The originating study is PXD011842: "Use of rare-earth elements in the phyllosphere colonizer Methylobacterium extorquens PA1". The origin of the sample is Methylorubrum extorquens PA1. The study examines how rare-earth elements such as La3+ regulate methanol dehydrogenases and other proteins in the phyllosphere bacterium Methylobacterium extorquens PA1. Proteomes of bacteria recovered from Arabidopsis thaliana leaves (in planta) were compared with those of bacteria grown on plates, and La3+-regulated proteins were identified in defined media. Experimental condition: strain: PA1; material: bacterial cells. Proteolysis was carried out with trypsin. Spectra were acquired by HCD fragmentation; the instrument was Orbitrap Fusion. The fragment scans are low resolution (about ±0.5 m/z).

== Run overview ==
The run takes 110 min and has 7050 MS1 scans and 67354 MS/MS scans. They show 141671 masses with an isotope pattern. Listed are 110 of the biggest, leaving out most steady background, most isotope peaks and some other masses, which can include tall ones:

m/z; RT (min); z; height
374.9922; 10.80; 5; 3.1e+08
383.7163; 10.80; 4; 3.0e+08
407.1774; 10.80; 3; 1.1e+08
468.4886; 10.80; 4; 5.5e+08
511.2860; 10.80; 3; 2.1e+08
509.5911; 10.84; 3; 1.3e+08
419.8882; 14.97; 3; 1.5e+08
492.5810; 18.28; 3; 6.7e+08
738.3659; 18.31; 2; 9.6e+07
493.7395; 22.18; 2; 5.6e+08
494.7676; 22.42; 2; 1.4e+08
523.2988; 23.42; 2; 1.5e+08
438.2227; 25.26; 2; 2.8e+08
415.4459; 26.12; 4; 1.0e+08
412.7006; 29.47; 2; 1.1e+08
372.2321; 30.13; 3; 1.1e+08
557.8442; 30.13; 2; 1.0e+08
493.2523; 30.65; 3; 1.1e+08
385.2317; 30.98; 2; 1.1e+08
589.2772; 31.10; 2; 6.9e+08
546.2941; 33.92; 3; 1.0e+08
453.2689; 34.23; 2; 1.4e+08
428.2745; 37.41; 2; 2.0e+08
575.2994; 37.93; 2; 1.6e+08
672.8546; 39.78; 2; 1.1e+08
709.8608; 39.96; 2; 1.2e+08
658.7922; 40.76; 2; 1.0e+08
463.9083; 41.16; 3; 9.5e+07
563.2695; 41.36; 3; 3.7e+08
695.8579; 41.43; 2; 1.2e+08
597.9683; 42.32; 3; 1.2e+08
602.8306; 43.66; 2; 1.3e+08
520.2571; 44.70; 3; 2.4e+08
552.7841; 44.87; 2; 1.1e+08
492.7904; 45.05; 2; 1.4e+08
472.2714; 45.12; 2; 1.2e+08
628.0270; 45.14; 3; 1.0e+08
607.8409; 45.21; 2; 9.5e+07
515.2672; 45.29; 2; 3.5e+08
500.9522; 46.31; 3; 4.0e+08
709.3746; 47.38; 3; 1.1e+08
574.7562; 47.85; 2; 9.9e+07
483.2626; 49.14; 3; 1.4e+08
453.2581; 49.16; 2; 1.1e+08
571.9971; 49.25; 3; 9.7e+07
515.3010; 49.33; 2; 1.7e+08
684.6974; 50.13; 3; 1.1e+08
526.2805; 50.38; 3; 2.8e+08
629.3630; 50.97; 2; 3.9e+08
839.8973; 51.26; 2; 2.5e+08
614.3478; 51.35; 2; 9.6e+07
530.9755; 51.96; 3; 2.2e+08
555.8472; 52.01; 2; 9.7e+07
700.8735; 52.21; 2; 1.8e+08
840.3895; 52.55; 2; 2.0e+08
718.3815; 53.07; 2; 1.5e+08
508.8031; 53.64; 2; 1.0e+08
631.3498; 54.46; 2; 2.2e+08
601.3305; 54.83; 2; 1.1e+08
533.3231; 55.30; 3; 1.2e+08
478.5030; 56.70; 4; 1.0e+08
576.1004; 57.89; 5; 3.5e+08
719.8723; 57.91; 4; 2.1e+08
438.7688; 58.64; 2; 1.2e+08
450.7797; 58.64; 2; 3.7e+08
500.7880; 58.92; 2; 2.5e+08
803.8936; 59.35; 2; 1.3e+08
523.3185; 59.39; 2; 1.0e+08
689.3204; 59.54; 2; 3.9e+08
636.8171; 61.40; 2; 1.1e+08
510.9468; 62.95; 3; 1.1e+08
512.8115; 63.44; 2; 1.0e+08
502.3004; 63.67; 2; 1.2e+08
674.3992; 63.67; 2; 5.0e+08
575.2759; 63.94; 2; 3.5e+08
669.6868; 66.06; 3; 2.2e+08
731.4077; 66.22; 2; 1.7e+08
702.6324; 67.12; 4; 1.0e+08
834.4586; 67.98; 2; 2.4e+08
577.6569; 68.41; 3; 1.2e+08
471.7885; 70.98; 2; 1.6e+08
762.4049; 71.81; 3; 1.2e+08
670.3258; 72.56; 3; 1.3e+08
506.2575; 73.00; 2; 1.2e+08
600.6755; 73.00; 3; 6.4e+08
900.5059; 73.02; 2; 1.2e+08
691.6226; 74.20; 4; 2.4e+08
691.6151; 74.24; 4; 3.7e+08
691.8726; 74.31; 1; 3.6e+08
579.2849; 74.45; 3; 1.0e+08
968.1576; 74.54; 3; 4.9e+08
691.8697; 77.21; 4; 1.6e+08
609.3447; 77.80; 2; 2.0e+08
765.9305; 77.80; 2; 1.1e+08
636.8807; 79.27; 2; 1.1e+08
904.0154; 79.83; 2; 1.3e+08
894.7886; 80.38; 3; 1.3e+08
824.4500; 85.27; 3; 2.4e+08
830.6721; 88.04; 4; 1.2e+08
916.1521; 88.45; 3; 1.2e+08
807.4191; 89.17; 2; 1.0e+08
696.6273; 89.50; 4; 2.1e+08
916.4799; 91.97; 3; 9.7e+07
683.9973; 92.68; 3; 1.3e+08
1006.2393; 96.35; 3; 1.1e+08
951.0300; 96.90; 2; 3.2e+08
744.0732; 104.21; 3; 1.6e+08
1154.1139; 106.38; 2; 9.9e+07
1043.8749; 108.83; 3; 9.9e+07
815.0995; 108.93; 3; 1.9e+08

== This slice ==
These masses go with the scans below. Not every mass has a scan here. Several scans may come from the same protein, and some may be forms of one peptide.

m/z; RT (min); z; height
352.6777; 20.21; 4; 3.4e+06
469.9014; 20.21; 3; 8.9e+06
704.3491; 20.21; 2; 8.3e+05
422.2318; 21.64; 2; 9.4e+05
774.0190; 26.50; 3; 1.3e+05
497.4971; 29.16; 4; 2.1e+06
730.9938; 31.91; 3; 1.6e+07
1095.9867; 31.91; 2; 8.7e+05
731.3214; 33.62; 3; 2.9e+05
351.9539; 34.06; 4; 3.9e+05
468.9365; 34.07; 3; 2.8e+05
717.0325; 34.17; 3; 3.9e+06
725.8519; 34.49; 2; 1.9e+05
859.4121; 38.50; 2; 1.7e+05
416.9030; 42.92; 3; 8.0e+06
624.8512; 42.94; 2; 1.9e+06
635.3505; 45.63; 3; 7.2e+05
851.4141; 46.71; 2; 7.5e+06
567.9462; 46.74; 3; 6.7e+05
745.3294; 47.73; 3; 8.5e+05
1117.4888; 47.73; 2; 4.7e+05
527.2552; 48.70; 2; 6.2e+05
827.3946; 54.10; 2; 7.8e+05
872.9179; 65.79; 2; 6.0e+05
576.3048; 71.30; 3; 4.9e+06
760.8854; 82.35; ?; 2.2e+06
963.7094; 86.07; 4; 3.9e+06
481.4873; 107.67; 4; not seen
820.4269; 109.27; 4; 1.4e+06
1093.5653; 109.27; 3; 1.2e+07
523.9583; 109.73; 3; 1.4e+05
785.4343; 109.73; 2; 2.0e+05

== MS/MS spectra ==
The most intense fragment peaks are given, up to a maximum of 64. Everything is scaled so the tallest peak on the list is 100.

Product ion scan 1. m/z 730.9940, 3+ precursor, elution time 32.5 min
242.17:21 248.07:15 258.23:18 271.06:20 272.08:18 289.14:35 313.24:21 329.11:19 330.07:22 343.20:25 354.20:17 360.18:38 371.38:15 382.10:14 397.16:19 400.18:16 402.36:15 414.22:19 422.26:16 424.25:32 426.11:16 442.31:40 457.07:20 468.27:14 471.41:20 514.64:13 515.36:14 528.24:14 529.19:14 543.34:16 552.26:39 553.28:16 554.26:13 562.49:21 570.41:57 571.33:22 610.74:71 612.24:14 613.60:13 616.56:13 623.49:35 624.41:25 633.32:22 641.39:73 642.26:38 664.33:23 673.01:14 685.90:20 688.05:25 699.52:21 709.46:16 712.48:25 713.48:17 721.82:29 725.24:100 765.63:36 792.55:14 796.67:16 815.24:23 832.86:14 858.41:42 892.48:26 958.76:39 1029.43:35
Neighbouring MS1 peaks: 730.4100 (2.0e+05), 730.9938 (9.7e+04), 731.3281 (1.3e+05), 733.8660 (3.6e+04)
Explained peaks: 360.18 -> y_3, 633.32 -> y_6, 892.48 -> y_9, 1029.43 -> y_10, 515.36 -> y_10++, 765.63 -> y_15++, 858.41 -> y_17++, 958.76 -> y_19++, 343.20 -> y_3-NH3, 528.24 -> y_5-H2O, 329.11 -> b_3-H2O, 641.39 -> b_12-H2O++, 248.07 -> a_2, 725.24 -> precursor-H2O+++
Top hit: QFAESVGENTVHGSDSADNAR 0.90
Source protein: Nucleoside diphosphate kinase (ndk, A9W4A4, Methylorubrum extorquens)

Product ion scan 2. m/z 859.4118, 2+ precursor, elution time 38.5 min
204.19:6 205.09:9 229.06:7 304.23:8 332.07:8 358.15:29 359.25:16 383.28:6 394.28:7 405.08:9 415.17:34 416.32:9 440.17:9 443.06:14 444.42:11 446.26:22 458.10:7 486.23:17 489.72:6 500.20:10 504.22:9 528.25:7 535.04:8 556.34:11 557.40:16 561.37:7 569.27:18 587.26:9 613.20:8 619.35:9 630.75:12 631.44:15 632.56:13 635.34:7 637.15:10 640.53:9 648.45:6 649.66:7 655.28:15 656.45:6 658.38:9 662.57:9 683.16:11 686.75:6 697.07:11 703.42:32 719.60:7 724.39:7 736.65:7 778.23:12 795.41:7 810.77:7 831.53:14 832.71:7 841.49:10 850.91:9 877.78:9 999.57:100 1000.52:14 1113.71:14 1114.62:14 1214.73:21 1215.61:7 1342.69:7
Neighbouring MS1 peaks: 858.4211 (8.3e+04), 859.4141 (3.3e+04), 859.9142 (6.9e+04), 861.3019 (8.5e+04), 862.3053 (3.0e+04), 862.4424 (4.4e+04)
Explained peaks: 446.26 -> y_4, 561.37 -> y_5, 703.42 -> y_7, 831.53 -> y_8, 999.57 -> y_10, 1113.71 -> y_11, 557.40 -> y_11++, 1214.73 -> y_12, 1342.69 -> y_14, 229.06 -> b_2, 504.22 -> b_5, 358.15 -> b_3-H2O, 415.17 -> b_4-H2O, 486.23 -> b_5-H2O, 587.26 -> b_6-H2O, 416.32 -> b_4-H2O isotope, 832.71 -> y_8 isotope, 1000.52 -> y_10 isotope, 1215.61 -> y_12 isotope
Top hit: EVM[Oxidation]GATNPAQAADGTIR 0.99
Source protein: Nucleoside diphosphate kinase (ndk, A9W4A4, Methylorubrum extorquens)

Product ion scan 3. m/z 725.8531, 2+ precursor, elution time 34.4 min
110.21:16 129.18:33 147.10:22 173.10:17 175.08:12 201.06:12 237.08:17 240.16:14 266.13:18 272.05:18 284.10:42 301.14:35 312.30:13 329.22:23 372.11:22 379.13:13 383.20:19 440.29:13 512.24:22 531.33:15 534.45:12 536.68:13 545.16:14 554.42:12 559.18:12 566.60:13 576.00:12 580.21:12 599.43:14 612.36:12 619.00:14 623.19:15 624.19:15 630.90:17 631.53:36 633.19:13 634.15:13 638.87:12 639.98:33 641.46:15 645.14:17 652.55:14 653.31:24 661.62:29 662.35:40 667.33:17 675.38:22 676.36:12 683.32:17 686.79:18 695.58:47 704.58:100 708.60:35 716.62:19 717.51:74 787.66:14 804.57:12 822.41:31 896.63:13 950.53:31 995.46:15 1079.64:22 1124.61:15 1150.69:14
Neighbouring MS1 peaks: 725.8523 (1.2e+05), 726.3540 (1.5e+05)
Explained peaks: 147.10 -> y_1, 383.20 -> y_3, 512.24 -> y_4, 675.38 -> y_5, 822.41 -> y_6, 950.53 -> y_7, 1079.64 -> y_8, 1150.69 -> y_9, 639.98 -> y_10++, 173.10 -> b_1, 301.14 -> b_2, 372.11 -> b_3, 129.18 -> y_1-H2O, 266.13 -> y_2-H2O, 284.10 -> y_2 or b_2-NH3, 676.36 -> y_5 isotope
Top hit: [Carbamyl]-EQAEKFYEVHK 0.90
Source protein: Nucleoside diphosphate kinase (ndk, A9W4A4, Methylorubrum extorquens)

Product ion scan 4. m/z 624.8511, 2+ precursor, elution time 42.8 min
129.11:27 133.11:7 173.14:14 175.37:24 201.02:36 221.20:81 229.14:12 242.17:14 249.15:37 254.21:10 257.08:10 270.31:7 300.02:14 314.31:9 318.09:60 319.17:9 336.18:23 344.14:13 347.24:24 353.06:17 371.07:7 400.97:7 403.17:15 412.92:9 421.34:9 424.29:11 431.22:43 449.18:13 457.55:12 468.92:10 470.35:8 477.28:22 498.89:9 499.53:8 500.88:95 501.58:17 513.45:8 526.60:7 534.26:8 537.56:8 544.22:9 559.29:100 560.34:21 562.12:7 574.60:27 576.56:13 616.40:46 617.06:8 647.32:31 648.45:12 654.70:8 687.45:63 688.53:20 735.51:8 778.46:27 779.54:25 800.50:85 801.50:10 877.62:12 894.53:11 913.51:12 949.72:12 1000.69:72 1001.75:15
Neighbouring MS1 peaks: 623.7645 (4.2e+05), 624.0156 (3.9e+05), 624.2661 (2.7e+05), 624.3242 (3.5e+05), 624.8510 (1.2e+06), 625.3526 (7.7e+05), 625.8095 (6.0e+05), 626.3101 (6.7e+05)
Explained peaks: 347.24 -> y_3, 559.29 -> y_5, 687.45 -> y_6, 344.14 -> y_6++, 800.50 -> y_7, 400.97 -> y_7++, 913.51 -> y_8, 457.55 -> y_8++, 1000.69 -> y_9, 500.88 -> y_9++, 574.60 -> y_10++, 249.15 -> b_2, 336.18 -> b_3, 449.18 -> b_4, 318.09 -> b_3-H2O, 431.22 -> b_4-H2O, 221.20 -> a_2, 421.34 -> a_4, 560.34 -> y_5 isotope, 688.53 -> y_6 isotope, 801.50 -> y_7 isotope, 1001.75 -> y_9 isotope
Top hit: TFSILKPDATR 0.99
Source protein: Nucleoside diphosphate kinase (ndk, A9W4A4, Methylorubrum extorquens)

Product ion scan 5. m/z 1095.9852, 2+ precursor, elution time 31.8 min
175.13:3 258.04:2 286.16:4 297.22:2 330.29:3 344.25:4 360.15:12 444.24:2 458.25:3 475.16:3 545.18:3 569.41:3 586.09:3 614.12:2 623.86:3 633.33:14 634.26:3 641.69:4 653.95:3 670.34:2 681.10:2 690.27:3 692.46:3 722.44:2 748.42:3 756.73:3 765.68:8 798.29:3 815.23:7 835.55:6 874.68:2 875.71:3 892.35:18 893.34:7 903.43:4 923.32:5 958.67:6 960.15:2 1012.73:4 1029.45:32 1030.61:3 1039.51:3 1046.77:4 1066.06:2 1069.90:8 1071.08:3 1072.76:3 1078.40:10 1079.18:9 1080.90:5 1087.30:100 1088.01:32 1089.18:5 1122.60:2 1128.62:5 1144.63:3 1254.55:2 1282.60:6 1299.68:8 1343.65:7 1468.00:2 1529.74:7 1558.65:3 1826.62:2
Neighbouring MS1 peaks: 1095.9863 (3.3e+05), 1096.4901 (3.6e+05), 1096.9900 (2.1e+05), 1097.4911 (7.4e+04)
The same neutral mass as scan 1, in a different charge state. Recurring here: scan 1's y_3, y_6, y_9, y_10, y_15++ and y_19++.
Explained peaks: 175.13 -> y_1, 360.15 -> y_3, 475.16 -> y_4, 633.33 -> y_6, 748.42 -> y_7, 835.55 -> y_8, 892.35 -> y_9, 1029.45 -> y_10, 1128.62 -> y_11, 1343.65 -> y_13, 1529.74 -> y_15, 765.68 -> y_15++, 958.67 -> y_19++, 1299.68 -> b_12, 1558.65 -> b_15, 258.04 -> b_2-H2O, 330.29 -> b_3-NH3, 545.18 -> b_5-H2O, 1144.63 -> b_11-H2O, 1282.60 -> b_12-NH3, 1087.30 -> precursor-H2O++, 634.26 -> y_6 isotope, 893.34 -> y_9 isotope, 1030.61 -> y_10 isotope
Top hit: QFAESVGENTVHGSDSADNAR 0.99
Source protein: Nucleoside diphosphate kinase (ndk, A9W4A4, Methylorubrum extorquens)

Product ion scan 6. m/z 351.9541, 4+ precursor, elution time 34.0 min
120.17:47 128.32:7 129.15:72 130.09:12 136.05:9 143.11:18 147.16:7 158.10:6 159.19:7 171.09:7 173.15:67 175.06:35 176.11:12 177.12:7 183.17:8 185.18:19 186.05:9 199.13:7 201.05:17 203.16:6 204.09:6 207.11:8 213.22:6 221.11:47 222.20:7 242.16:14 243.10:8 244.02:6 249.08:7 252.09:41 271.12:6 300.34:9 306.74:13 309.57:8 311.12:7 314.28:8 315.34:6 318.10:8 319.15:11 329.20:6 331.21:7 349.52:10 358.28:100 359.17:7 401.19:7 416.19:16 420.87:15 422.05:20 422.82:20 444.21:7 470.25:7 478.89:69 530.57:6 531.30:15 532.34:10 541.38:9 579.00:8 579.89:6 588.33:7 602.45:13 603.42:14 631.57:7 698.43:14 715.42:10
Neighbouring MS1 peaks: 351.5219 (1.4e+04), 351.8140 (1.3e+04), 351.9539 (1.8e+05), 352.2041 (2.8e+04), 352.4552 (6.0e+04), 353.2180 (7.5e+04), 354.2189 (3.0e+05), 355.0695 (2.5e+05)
Compared with scan 4, this peptide measures about 156.10 Da heavier. The peaks in common include scan 4's b_2. Moved by the same mass, divided by the ion's charge: scan 4's y_5 to 715.42 (y_6 here), y_7++ to 478.89 (y_8++ here), y_9++ to 579.00 (y_10++ here).
Explained peaks: 175.06 -> y_1, 331.21 -> y_2, 252.09 -> y_4++, 715.42 -> y_6, 358.28 -> y_6++, 478.89 -> y_8++, 579.00 -> y_10++, 249.08 -> b_2, 158.10 -> y_1-NH3, 318.10 -> b_3-H2O, 221.11 -> a_2, 120.17 -> immonium F
Top hit: TFSILKPDATRR 0.99
Source protein: Nucleoside diphosphate kinase (ndk, A9W4A4, Methylorubrum extorquens)

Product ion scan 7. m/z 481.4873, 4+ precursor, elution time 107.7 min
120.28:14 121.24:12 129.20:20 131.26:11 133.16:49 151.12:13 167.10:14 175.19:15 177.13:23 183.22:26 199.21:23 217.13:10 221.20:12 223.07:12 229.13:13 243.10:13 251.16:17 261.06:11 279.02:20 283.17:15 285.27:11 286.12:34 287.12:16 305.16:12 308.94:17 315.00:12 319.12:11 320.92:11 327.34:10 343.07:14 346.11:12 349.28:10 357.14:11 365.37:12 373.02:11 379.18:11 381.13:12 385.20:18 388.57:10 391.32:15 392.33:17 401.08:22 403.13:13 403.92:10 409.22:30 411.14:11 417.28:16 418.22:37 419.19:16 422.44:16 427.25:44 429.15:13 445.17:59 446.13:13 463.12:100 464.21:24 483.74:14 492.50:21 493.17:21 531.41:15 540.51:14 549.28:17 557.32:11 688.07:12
Explained peaks: none
Top hit: not identified

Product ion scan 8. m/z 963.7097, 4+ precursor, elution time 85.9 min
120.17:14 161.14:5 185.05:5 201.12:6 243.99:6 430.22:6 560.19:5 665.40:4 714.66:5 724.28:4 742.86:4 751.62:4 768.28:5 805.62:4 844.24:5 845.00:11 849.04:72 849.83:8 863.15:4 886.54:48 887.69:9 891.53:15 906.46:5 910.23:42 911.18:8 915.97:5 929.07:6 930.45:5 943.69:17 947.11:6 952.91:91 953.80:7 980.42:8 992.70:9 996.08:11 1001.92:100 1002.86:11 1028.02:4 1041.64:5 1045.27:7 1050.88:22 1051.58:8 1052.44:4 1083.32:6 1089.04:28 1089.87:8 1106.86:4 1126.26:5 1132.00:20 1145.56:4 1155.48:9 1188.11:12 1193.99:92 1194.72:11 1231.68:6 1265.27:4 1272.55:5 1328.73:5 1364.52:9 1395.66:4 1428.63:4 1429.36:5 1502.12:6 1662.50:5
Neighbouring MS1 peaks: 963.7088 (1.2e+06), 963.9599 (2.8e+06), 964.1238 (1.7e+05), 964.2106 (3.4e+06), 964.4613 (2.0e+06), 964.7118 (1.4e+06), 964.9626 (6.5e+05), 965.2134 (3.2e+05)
Explained peaks: 161.14 -> y_2, 742.86 -> b_14++, 1328.73 -> b_25++, 886.54 -> b_25+++, 1364.52 -> b_26++, 910.23 -> b_26+++, 952.91 -> b_27+++, 1001.92 -> b_28+++, 1050.88 -> b_29+++, 1155.48 -> b_32+++, 1193.99 -> b_33+++, 980.42 -> b_19++ or y_9-NH3, 1132.00 -> y_21-H2O++ or b_31+++, 120.17 -> immonium F
Top hit: KQFAESVGENTVHGSDSADNARLEIAQFFNEADIAA 0.75; other 0.25
Source protein: Nucleoside diphosphate kinase (ndk, A9W4A4, Methylorubrum extorquens), if the peptide is right

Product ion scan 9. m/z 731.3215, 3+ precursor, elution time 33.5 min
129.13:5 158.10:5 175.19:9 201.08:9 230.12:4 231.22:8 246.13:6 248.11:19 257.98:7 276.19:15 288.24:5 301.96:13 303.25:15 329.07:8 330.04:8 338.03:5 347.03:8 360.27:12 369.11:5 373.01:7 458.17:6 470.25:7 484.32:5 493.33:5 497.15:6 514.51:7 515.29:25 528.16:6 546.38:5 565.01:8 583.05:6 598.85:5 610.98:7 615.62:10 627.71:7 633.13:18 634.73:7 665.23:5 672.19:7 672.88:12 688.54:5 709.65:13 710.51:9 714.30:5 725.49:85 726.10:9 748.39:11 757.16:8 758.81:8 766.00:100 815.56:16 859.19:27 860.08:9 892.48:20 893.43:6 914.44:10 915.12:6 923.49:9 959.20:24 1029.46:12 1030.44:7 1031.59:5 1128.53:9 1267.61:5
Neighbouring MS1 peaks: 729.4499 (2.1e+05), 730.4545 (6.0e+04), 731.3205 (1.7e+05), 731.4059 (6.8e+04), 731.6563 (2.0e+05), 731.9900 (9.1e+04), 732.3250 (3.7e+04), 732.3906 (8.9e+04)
Compared with scan 1, this peptide measures about 0.98 Da heavier. Shared peaks include that scan's y_3, y_9, y_10, y_10++, y_15++ and y_19++.
Explained peaks: 175.19 -> y_1, 246.13 -> y_2, 360.27 -> y_3, 546.38 -> y_5, 748.39 -> y_7, 892.48 -> y_9, 1029.46 -> y_10, 515.29 -> y_10++, 1128.53 -> y_11, 565.01 -> y_11++, 615.62 -> y_12++, 672.88 -> y_13++, 766.00 -> y_15++, 815.56 -> y_16++, 859.19 -> y_17++, 923.49 -> y_18++, 959.20 -> y_19++, 276.19 -> b_2, 158.10 -> y_1-NH3, 914.44 -> y_18-H2O++, 248.11 -> a_2, 725.49 -> precursor-H2O+++, 893.43 -> y_9 isotope, 1030.44 -> y_10 isotope
Top hit: QFAESVGEN[Deamidated]TVHGSDSADNAR 0.95
Source protein: Nucleoside diphosphate kinase (ndk, A9W4A4, Methylorubrum extorquens)

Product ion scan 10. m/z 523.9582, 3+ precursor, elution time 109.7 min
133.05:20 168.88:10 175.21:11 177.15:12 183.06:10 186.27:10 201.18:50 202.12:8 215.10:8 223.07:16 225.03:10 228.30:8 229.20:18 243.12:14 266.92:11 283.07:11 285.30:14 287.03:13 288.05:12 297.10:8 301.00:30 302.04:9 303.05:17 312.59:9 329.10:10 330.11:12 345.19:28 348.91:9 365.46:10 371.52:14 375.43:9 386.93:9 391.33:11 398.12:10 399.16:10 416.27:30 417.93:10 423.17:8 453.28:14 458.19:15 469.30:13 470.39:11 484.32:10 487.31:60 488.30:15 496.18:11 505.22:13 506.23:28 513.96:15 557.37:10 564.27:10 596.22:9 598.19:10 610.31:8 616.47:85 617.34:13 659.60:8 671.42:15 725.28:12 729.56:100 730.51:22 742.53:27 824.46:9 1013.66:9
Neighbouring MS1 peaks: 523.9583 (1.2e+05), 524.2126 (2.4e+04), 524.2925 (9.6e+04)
Explained peaks: 175.21 -> y_1, 345.19 -> y_3, 416.27 -> y_4, 487.31 -> y_5, 616.47 -> y_6, 729.56 -> y_7, 365.46 -> y_7++, 1013.66 -> y_10, 229.20 -> b_2, 330.11 -> b_3, 458.19 -> b_5, 557.37 -> b_6, 742.53 -> b_8, 201.18 -> a_2, 671.42 -> b_7 or y_14++, 488.30 -> y_5 isotope, 617.34 -> y_6 isotope, 730.51 -> y_7 isotope
Top hit: N[Deamidated]ITGAVNAVIEAAGLR 0.95
Source protein: Nucleoside diphosphate kinase (ndk, A9W4A4, Methylorubrum extorquens)

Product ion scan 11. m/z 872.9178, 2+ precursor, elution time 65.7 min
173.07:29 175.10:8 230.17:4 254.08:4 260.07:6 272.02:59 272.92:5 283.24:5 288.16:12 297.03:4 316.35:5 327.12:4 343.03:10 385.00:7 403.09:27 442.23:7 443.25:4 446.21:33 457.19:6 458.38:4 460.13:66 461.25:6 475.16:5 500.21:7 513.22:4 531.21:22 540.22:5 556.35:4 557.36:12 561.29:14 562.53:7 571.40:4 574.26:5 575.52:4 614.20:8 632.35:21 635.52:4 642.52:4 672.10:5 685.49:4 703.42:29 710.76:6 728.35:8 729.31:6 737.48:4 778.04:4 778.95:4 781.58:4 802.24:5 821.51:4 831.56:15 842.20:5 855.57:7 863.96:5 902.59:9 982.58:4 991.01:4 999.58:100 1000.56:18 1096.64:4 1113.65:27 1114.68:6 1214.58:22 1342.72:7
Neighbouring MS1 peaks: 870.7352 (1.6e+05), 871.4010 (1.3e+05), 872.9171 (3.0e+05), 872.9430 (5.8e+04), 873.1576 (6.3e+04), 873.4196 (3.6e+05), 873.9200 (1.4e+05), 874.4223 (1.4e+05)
Compared with scan 2, this peptide measures about 27.01 Da heavier. Shared peaks include scan 2's y_4, y_5, y_7, y_8, y_10, y_11++, y_12 and y_14. Shifted by that mass: scan 2's b_5 to 531.21.
Explained peaks: 175.10 -> y_1, 288.16 -> y_2, 446.21 -> y_4, 561.29 -> y_5, 703.42 -> y_7, 831.56 -> y_8, 902.59 -> y_9, 999.58 -> y_10, 557.36 -> y_11++, 1214.58 -> y_12, 1342.72 -> y_14, 737.48 -> y_15++, 173.07 -> b_1, 272.02 -> b_2, 403.09 -> b_3, 460.13 -> b_4, 531.21 -> b_5, 685.49 -> y_7-H2O, 982.58 -> y_10-NH3, 254.08 -> b_2-H2O, 442.23 -> b_4-H2O, 513.22 -> b_5-H2O, 728.35 -> b_7-H2O, 632.35 -> y_6 or b_6, 1113.65 -> y_11 or b_11, 863.96 -> precursor-H2O++, 461.25 -> b_4 isotope, 1000.56 -> y_10 isotope
Top hit: [Carbamyl]-EVMGATNPAQAADGTIR 0.90
Source protein: Nucleoside diphosphate kinase (ndk, A9W4A4, Methylorubrum extorquens)

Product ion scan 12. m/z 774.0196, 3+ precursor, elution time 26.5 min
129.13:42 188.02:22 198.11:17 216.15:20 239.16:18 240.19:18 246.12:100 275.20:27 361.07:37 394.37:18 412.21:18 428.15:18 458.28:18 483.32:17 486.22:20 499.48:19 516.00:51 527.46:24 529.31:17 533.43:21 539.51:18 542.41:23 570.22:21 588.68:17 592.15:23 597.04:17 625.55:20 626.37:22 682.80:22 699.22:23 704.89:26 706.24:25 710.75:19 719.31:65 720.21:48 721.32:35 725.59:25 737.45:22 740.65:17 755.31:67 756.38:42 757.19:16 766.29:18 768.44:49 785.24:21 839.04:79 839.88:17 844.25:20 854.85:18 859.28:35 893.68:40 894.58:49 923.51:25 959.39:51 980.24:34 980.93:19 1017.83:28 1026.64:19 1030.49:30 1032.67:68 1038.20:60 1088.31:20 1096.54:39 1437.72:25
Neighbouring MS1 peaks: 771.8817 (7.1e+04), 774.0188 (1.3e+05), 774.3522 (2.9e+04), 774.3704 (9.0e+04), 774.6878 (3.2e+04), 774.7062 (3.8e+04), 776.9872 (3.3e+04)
Against scan 9, this peptide measures about 128.09 Da heavier. Shared peaks include that scan's y_2, y_15++, y_17++ and y_19++.
Explained peaks: 246.12 -> y_2, 361.07 -> y_3, 1030.49 -> y_10, 516.00 -> y_10++, 737.45 -> y_14++, 766.29 -> y_15++, 859.28 -> y_17++, 959.39 -> y_19++, 1032.67 -> y_20++, 1096.54 -> y_21++, 129.13 -> b_2++, 844.25 -> b_16++, 592.15 -> b_17+++, 980.24 -> b_19++, 1038.20 -> b_20++, 529.31 -> y_5-H2O, 240.19 -> b_2-NH3, 458.28 -> b_4-NH3 or y_4-H2O, 768.44 -> precursor-H2O+++
Top hit: KQFAESVGENTVHGSDSADN[Deamidated]AR 0.98
Source protein: Nucleoside diphosphate kinase (ndk, A9W4A4, Methylorubrum extorquens)

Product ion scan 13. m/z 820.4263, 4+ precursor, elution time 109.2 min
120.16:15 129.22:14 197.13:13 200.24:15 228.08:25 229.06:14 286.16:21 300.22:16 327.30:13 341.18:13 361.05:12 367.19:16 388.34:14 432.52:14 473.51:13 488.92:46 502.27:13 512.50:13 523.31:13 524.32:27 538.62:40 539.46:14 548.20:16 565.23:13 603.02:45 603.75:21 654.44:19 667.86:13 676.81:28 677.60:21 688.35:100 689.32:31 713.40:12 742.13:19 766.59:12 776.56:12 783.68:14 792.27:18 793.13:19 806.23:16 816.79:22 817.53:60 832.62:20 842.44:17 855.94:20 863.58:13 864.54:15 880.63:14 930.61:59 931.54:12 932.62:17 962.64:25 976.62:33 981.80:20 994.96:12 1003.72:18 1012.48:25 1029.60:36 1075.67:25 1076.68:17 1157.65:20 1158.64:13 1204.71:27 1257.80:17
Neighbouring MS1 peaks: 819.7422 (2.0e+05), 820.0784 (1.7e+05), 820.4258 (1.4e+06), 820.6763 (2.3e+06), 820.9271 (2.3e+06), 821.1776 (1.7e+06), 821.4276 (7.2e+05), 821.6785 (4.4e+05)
Explained peaks: 388.34 -> y_4, 502.27 -> y_5, 688.35 -> y_7, 817.53 -> y_8, 930.61 -> y_9, 1029.60 -> y_10, 1157.65 -> y_11, 776.56 -> y_15++, 286.16 -> b_2, 863.58 -> b_7, 432.52 -> b_7++, 976.62 -> b_8, 488.92 -> b_8++, 1075.67 -> b_9, 538.62 -> b_9++, 1204.71 -> b_10, 603.02 -> b_10++, 742.13 -> b_12++, 864.54 -> b_15++, 962.64 -> b_17++, 129.22 -> y_1-H2O, 200.24 -> y_2-H2O, 120.16 -> immonium F, 689.32 -> y_7 isotope, 931.54 -> y_9 isotope, 1076.68 -> b_9 isotope, 1158.64 -> y_11 isotope
Top hit: ERPFFGELVEFMTSGPVVVQVLEGENAVAK 0.99
Source protein: Nucleoside diphosphate kinase (ndk, A9W4A4, Methylorubrum extorquens)

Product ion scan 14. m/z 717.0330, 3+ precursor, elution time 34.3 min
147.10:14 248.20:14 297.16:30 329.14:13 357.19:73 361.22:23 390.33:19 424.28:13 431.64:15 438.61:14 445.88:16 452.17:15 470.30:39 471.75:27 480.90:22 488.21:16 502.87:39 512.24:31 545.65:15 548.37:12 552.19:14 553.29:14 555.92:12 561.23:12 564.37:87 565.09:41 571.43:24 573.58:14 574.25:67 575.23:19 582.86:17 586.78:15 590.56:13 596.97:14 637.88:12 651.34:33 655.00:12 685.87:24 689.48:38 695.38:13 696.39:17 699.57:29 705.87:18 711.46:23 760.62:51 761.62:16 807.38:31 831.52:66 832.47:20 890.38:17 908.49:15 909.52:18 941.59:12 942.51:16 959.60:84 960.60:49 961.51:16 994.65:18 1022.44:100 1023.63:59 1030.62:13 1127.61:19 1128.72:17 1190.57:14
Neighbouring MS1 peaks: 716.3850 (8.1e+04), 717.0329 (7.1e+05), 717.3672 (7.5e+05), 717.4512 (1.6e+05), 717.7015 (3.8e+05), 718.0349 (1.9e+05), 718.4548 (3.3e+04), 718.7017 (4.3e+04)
Explained peaks: 147.10 -> y_1, 574.25 -> y_5, 689.48 -> y_6, 760.62 -> y_7, 831.52 -> y_8, 959.60 -> y_9, 1030.62 -> y_10, 1127.61 -> y_11, 564.37 -> y_11++, 548.37 -> b_4, 807.38 -> b_7, 908.49 -> b_8, 1022.44 -> b_9, 512.24 -> b_9++, 1190.57 -> b_11, 695.38 -> b_13++, 941.59 -> y_9-H2O, 942.51 -> y_9-NH3, 890.38 -> b_8-H2O, 586.78 -> b_11-H2O++, 575.23 -> y_5 isotope, 761.62 -> y_7 isotope, 832.47 -> y_8 isotope, 960.60 -> y_9 isotope, 1023.63 -> b_9 isotope, 1128.72 -> y_11 isotope
Top hit: YREVMGATNPAQAADGTIRK 0.99
Source protein: Nucleoside diphosphate kinase (ndk, A9W4A4, Methylorubrum extorquens)

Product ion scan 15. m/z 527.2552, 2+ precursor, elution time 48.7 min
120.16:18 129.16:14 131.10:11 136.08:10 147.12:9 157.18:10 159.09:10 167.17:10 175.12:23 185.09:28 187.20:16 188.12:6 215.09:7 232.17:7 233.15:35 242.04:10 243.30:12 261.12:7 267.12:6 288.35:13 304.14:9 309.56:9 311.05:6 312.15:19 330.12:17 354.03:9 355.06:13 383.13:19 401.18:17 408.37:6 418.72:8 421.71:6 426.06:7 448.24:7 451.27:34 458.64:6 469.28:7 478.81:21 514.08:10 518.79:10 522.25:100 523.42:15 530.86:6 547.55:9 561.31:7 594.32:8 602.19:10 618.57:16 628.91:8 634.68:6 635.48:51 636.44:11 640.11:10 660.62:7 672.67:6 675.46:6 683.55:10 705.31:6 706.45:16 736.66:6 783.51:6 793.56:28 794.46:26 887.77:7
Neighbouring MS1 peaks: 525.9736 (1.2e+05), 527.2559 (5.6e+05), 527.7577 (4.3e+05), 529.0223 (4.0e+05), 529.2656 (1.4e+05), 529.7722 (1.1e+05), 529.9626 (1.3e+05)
Explained peaks: 175.12 -> y_1, 304.14 -> y_2, 451.27 -> y_3, 522.25 -> y_4, 635.48 -> y_5, 706.45 -> y_6, 354.03 -> y_6++, 793.56 -> y_7, 261.12 -> b_2, 157.18 -> y_1-H2O, 330.12 -> b_3-H2O, 401.18 -> b_4-H2O, 233.15 -> a_2, 120.16 -> immonium F, 523.42 -> y_4 isotope, 636.44 -> y_5 isotope
Top hit: EMSAIAFER 0.99
Source protein: Uncharacterized protein (BK022_23585, A0A1S1NVT4, Methylorubrum extorquens)

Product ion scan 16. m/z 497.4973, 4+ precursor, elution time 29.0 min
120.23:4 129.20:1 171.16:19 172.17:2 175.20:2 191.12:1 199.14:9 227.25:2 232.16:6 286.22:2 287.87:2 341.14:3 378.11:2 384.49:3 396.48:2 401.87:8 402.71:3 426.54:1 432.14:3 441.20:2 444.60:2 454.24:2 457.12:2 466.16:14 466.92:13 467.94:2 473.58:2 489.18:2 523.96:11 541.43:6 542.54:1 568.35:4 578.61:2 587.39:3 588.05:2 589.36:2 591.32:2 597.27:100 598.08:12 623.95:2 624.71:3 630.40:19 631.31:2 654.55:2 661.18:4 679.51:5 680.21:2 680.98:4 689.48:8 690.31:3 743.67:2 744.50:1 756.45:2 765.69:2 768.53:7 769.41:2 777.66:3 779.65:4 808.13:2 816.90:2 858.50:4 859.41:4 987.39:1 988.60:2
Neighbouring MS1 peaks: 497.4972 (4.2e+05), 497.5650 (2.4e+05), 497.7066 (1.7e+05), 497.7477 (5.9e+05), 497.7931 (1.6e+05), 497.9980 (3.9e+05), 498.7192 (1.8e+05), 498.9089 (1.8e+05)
Explained peaks: none
Top hit: no peptide assigned

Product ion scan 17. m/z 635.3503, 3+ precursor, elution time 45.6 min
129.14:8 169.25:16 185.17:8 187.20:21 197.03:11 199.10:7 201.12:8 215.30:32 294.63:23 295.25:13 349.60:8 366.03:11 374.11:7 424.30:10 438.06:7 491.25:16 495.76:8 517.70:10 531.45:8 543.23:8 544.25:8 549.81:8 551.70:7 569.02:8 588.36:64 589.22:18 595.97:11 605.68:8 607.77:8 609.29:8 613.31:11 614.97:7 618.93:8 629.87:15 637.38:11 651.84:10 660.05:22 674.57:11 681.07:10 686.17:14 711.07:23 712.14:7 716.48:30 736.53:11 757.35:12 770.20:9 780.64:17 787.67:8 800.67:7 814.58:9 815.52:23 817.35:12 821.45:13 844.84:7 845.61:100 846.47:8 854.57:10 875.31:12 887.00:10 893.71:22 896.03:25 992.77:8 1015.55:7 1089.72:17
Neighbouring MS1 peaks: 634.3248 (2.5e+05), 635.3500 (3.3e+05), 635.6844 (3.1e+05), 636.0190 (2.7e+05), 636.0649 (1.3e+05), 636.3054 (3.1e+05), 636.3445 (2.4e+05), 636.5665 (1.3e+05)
Explained peaks: 491.25 -> y_5, 588.36 -> y_6, 716.48 -> y_8, 815.52 -> y_9, 711.07 -> y_15++, 817.35 -> y_17++, 845.61 -> y_18++, 896.03 -> y_19++, 215.30 -> b_2, 893.71 -> b_9, 495.76 -> b_10++, 1089.72 -> b_11, 187.20 -> a_2, 589.22 -> y_6 isotope
Top hit: ITGPDGRPVPVVGAPSASAR 0.99
Source protein: Metallophosphoesterase (KEC54_16550, A0AAX3WBZ2, Methylorubrum extorquens)

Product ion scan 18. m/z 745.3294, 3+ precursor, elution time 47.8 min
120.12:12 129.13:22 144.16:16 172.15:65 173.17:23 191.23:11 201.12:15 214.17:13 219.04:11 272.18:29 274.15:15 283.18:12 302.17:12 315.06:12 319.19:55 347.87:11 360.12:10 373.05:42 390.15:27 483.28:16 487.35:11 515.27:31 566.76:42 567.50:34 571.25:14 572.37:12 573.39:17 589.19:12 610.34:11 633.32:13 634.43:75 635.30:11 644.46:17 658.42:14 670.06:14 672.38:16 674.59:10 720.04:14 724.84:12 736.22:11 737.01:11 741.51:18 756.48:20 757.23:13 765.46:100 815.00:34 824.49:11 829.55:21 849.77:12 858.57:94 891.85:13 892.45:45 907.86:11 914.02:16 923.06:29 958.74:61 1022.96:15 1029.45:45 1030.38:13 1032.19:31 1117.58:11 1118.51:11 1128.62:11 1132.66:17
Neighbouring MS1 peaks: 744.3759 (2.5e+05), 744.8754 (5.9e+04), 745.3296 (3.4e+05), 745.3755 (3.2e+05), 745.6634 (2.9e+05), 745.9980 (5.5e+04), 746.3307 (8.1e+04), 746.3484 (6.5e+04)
Relative to scan 1, the neutral mass is about 43.01 Da heavier. The peaks in common include that scan's y_3, y_6, y_9, y_10, y_10++, y_15++, y_17++ and y_19++.
Explained peaks: 360.12 -> y_3, 633.32 -> y_6, 892.45 -> y_9, 1029.45 -> y_10, 515.27 -> y_10++, 1128.62 -> y_11, 765.46 -> y_15++, 815.00 -> y_16++, 858.57 -> y_17++, 923.06 -> y_18++, 958.74 -> y_19++, 1032.19 -> y_20++, 172.15 -> b_1, 319.19 -> b_2, 390.15 -> b_3, 756.48 -> y_15-H2O++, 302.17 -> b_2-NH3, 144.16 -> a_1, 120.12 -> immonium F
Top hit: [Carbamyl]-QFAESVGENTVHGSDSADNAR 0.90
Source protein: Nucleoside diphosphate kinase (ndk, A9W4A4, Methylorubrum extorquens)

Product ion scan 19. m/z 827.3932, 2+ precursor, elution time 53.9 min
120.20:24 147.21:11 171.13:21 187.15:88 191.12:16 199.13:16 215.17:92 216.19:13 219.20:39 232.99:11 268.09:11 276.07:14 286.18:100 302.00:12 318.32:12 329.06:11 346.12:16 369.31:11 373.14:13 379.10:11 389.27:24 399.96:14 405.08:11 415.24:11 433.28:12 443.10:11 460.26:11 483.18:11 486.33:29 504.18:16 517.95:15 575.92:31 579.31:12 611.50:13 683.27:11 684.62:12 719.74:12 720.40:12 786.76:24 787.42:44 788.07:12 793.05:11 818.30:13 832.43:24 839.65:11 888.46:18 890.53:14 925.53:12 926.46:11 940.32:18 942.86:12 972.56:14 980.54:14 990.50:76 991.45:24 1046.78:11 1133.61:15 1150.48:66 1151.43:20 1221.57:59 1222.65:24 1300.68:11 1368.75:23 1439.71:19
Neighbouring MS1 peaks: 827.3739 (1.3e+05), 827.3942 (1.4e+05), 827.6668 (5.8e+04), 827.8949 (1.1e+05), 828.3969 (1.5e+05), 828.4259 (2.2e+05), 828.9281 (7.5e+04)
Explained peaks: 147.21 -> y_1, 276.07 -> y_2, 389.27 -> y_3, 460.26 -> y_4, 832.43 -> y_7, 990.50 -> y_9, 1150.48 -> y_10, 575.92 -> y_10++, 1221.57 -> y_11, 611.50 -> y_11++, 1368.75 -> y_12, 1439.71 -> y_13, 720.40 -> y_13++, 215.17 -> b_2, 286.18 -> b_3, 433.28 -> b_4, 504.18 -> b_5, 268.09 -> b_3-H2O, 415.24 -> b_4-H2O, 486.33 -> b_5-H2O, 187.15 -> a_2, 818.30 -> precursor-H2O++, 120.20 -> immonium F, 991.45 -> y_9 isotope, 1151.43 -> y_10 isotope, 1222.65 -> y_11 isotope
Top hit: TLAFAC[Carbamidomethyl]GTDEQALEK 0.99
Source protein: Uncharacterized protein (BK022_23585, A0A1S1NVT4, Methylorubrum extorquens)

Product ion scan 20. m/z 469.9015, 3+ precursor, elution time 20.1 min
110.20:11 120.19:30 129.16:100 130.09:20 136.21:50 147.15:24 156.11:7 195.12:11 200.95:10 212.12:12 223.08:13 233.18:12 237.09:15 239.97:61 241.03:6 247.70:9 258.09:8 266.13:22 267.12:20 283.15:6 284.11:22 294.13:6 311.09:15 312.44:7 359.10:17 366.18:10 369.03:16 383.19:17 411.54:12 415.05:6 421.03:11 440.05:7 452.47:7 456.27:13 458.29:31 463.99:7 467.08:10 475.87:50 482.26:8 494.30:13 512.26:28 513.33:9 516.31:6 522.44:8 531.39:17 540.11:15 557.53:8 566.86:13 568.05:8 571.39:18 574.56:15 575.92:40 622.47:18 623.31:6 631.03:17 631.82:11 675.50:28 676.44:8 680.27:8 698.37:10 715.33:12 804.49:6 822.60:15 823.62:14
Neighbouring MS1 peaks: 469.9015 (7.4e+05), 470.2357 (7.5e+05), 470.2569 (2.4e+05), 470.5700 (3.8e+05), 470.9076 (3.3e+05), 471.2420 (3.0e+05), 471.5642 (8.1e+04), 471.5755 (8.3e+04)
Against scan 3, this peptide measures about 43.01 Da lighter. Shared peaks include that scan's y_1, y_3, y_4, y_5 and y_6. Shifted by that mass: scan 3's b_2 to 258.09.
Explained peaks: 147.15 -> y_1, 284.11 -> y_2, 383.19 -> y_3, 512.26 -> y_4, 675.50 -> y_5, 822.60 -> y_6, 475.87 -> y_7++, 575.92 -> y_9++, 258.09 -> b_2, 458.29 -> b_4, 129.16 -> y_1-H2O, 266.13 -> y_2-H2O, 494.30 -> y_4-H2O, 804.49 -> y_6-H2O, 311.09 -> b_3-H2O, 622.47 -> b_10-H2O++, 463.99 -> precursor-H2O+++, 110.20 -> immonium H, 120.19 -> immonium F, 136.21 -> immonium Y, 676.44 -> y_5 isotope
Top hit: EQAEKFYEVHK 0.99
Source protein: Nucleoside diphosphate kinase (ndk, A9W4A4, Methylorubrum extorquens)

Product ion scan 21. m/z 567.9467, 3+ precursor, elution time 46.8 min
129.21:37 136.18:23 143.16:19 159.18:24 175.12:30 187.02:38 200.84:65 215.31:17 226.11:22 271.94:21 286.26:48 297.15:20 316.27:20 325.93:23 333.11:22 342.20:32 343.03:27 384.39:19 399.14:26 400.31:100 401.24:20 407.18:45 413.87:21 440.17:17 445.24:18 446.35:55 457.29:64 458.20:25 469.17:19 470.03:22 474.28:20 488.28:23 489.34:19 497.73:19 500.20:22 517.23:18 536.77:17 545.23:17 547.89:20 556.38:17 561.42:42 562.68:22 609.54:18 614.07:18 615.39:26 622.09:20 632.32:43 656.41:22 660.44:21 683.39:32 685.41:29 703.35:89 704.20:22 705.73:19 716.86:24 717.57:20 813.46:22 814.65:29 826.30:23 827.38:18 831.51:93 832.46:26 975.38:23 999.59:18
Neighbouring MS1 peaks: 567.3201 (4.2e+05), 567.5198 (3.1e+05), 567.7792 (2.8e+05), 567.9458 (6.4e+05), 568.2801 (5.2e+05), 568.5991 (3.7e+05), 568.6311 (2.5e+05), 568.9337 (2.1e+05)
Against scan 2, this peptide measures about 15.99 Da lighter. The peaks in common include scan 2's y_4, y_5 and y_8. Shifted by that mass: scan 2's b_5 to 488.28.
Explained peaks: 175.12 -> y_1, 446.35 -> y_4, 561.42 -> y_5, 632.32 -> y_6, 831.51 -> y_8, 488.28 -> b_5, 615.39 -> y_6-NH3, 342.20 -> b_3-H2O, 500.20 -> b_10++ or y_10++, 685.41 -> y_7-H2O or b_7-H2O, 703.35 -> b_7 or y_7, 999.59 -> y_10 or b_10, 832.46 -> y_8 isotope
Top hit: EVMGATNPAQAADGTIR 0.99
Source protein: Nucleoside diphosphate kinase (ndk, A9W4A4, Methylorubrum extorquens)

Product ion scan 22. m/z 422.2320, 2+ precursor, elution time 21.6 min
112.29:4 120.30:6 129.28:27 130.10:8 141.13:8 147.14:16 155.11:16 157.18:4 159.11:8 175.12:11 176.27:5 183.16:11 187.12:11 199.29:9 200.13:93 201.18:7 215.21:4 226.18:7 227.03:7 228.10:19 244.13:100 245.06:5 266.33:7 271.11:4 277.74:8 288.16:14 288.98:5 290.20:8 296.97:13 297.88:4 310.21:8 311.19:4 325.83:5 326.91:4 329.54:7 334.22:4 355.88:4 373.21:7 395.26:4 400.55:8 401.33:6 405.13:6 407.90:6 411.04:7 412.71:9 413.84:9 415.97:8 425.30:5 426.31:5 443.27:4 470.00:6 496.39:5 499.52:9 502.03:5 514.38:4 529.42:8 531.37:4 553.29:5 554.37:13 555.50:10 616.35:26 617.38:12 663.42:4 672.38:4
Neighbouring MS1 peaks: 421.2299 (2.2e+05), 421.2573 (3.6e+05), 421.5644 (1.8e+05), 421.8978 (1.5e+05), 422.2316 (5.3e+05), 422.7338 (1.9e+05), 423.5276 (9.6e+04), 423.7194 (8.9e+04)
Explained peaks: 147.14 -> y_1, 244.13 -> y_2, 616.35 -> y_6, 228.10 -> b_2, 226.18 -> y_2-H2O, 200.13 -> a_2, 617.38 -> y_6 isotope
Top hit: NISVADPK 0.98
Source protein: Uncharacterized protein (BK022_23585, A0A1S1NVT4, Methylorubrum extorquens)

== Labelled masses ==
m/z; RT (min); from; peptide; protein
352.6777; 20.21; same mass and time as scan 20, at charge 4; EQAEKFYEVHK; ndk
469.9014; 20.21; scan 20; EQAEKFYEVHK; ndk
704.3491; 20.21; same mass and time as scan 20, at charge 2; EQAEKFYEVHK; ndk
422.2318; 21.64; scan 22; NISVADPK; Uncharacterized protein (A0A1S1NVT4)
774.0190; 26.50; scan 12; KQFAESVGENTVHGSDSADN[Deamidated]AR; ndk
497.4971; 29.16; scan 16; no label; -
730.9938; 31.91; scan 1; QFAESVGENTVHGSDSADNAR; ndk
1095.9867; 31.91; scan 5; QFAESVGENTVHGSDSADNAR; ndk
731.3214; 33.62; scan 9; QFAESVGEN[Deamidated]TVHGSDSADNAR; ndk
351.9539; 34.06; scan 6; TFSILKPDATRR; ndk
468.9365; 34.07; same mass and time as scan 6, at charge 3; TFSILKPDATRR; ndk
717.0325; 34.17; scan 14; YREVMGATNPAQAADGTIRK; ndk
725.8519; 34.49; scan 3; [Carbamyl]-EQAEKFYEVHK; ndk
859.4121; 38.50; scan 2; EVM[Oxidation]GATNPAQAADGTIR; ndk
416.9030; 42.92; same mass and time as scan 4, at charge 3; TFSILKPDATR; ndk
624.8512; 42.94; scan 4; TFSILKPDATR; ndk
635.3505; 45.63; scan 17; ITGPDGRPVPVVGAPSASAR; Metallophosphoesterase (A0AAX3WBZ2)
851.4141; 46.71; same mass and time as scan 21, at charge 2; EVMGATNPAQAADGTIR; ndk
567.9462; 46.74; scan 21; EVMGATNPAQAADGTIR; ndk
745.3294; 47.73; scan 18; [Carbamyl]-QFAESVGENTVHGSDSADNAR; ndk
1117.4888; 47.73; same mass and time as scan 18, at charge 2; [Carbamyl]-QFAESVGENTVHGSDSADNAR; ndk
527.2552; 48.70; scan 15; EMSAIAFER; Uncharacterized protein (A0A1S1NVT4)
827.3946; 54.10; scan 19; TLAFAC[Carbamidomethyl]GTDEQALEK; Uncharacterized protein (A0A1S1NVT4)
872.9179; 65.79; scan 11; [Carbamyl]-EVMGATNPAQAADGTIR; ndk
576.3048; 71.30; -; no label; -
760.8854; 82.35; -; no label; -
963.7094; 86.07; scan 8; KQFAESVGENTVHGSDSADNARLEIAQFFNEADIAA (uncertain); ndk, if the peptide is right
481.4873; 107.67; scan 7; no label; -
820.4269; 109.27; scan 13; ERPFFGELVEFMTSGPVVVQVLEGENAVAK; ndk
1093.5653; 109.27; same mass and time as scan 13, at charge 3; ERPFFGELVEFMTSGPVVVQVLEGENAVAK; ndk
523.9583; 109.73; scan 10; N[Deamidated]ITGAVNAVIEAAGLR; ndk
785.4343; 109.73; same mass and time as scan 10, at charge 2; N[Deamidated]ITGAVNAVIEAAGLR; ndk

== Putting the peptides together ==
- Scans 1, 2, 3, 4, 5, 6, 9, 10, 11, 12, 13, 14, 18, 20 and 21: 9 peptides of Nucleoside diphosphate kinase (ndk, A9W4A4, Methylorubrum extorquens). These scans cover residues 6-33 and 45-126 of its 140 residues. Scan 8 may belong here too.
- Scans 15, 19 and 22: 3 peptides of Uncharacterized protein (BK022_23585, A0A1S1NVT4, Methylorubrum extorquens). These scans cover residues 13-27, 38-45 and 48-56 of its 63 residues.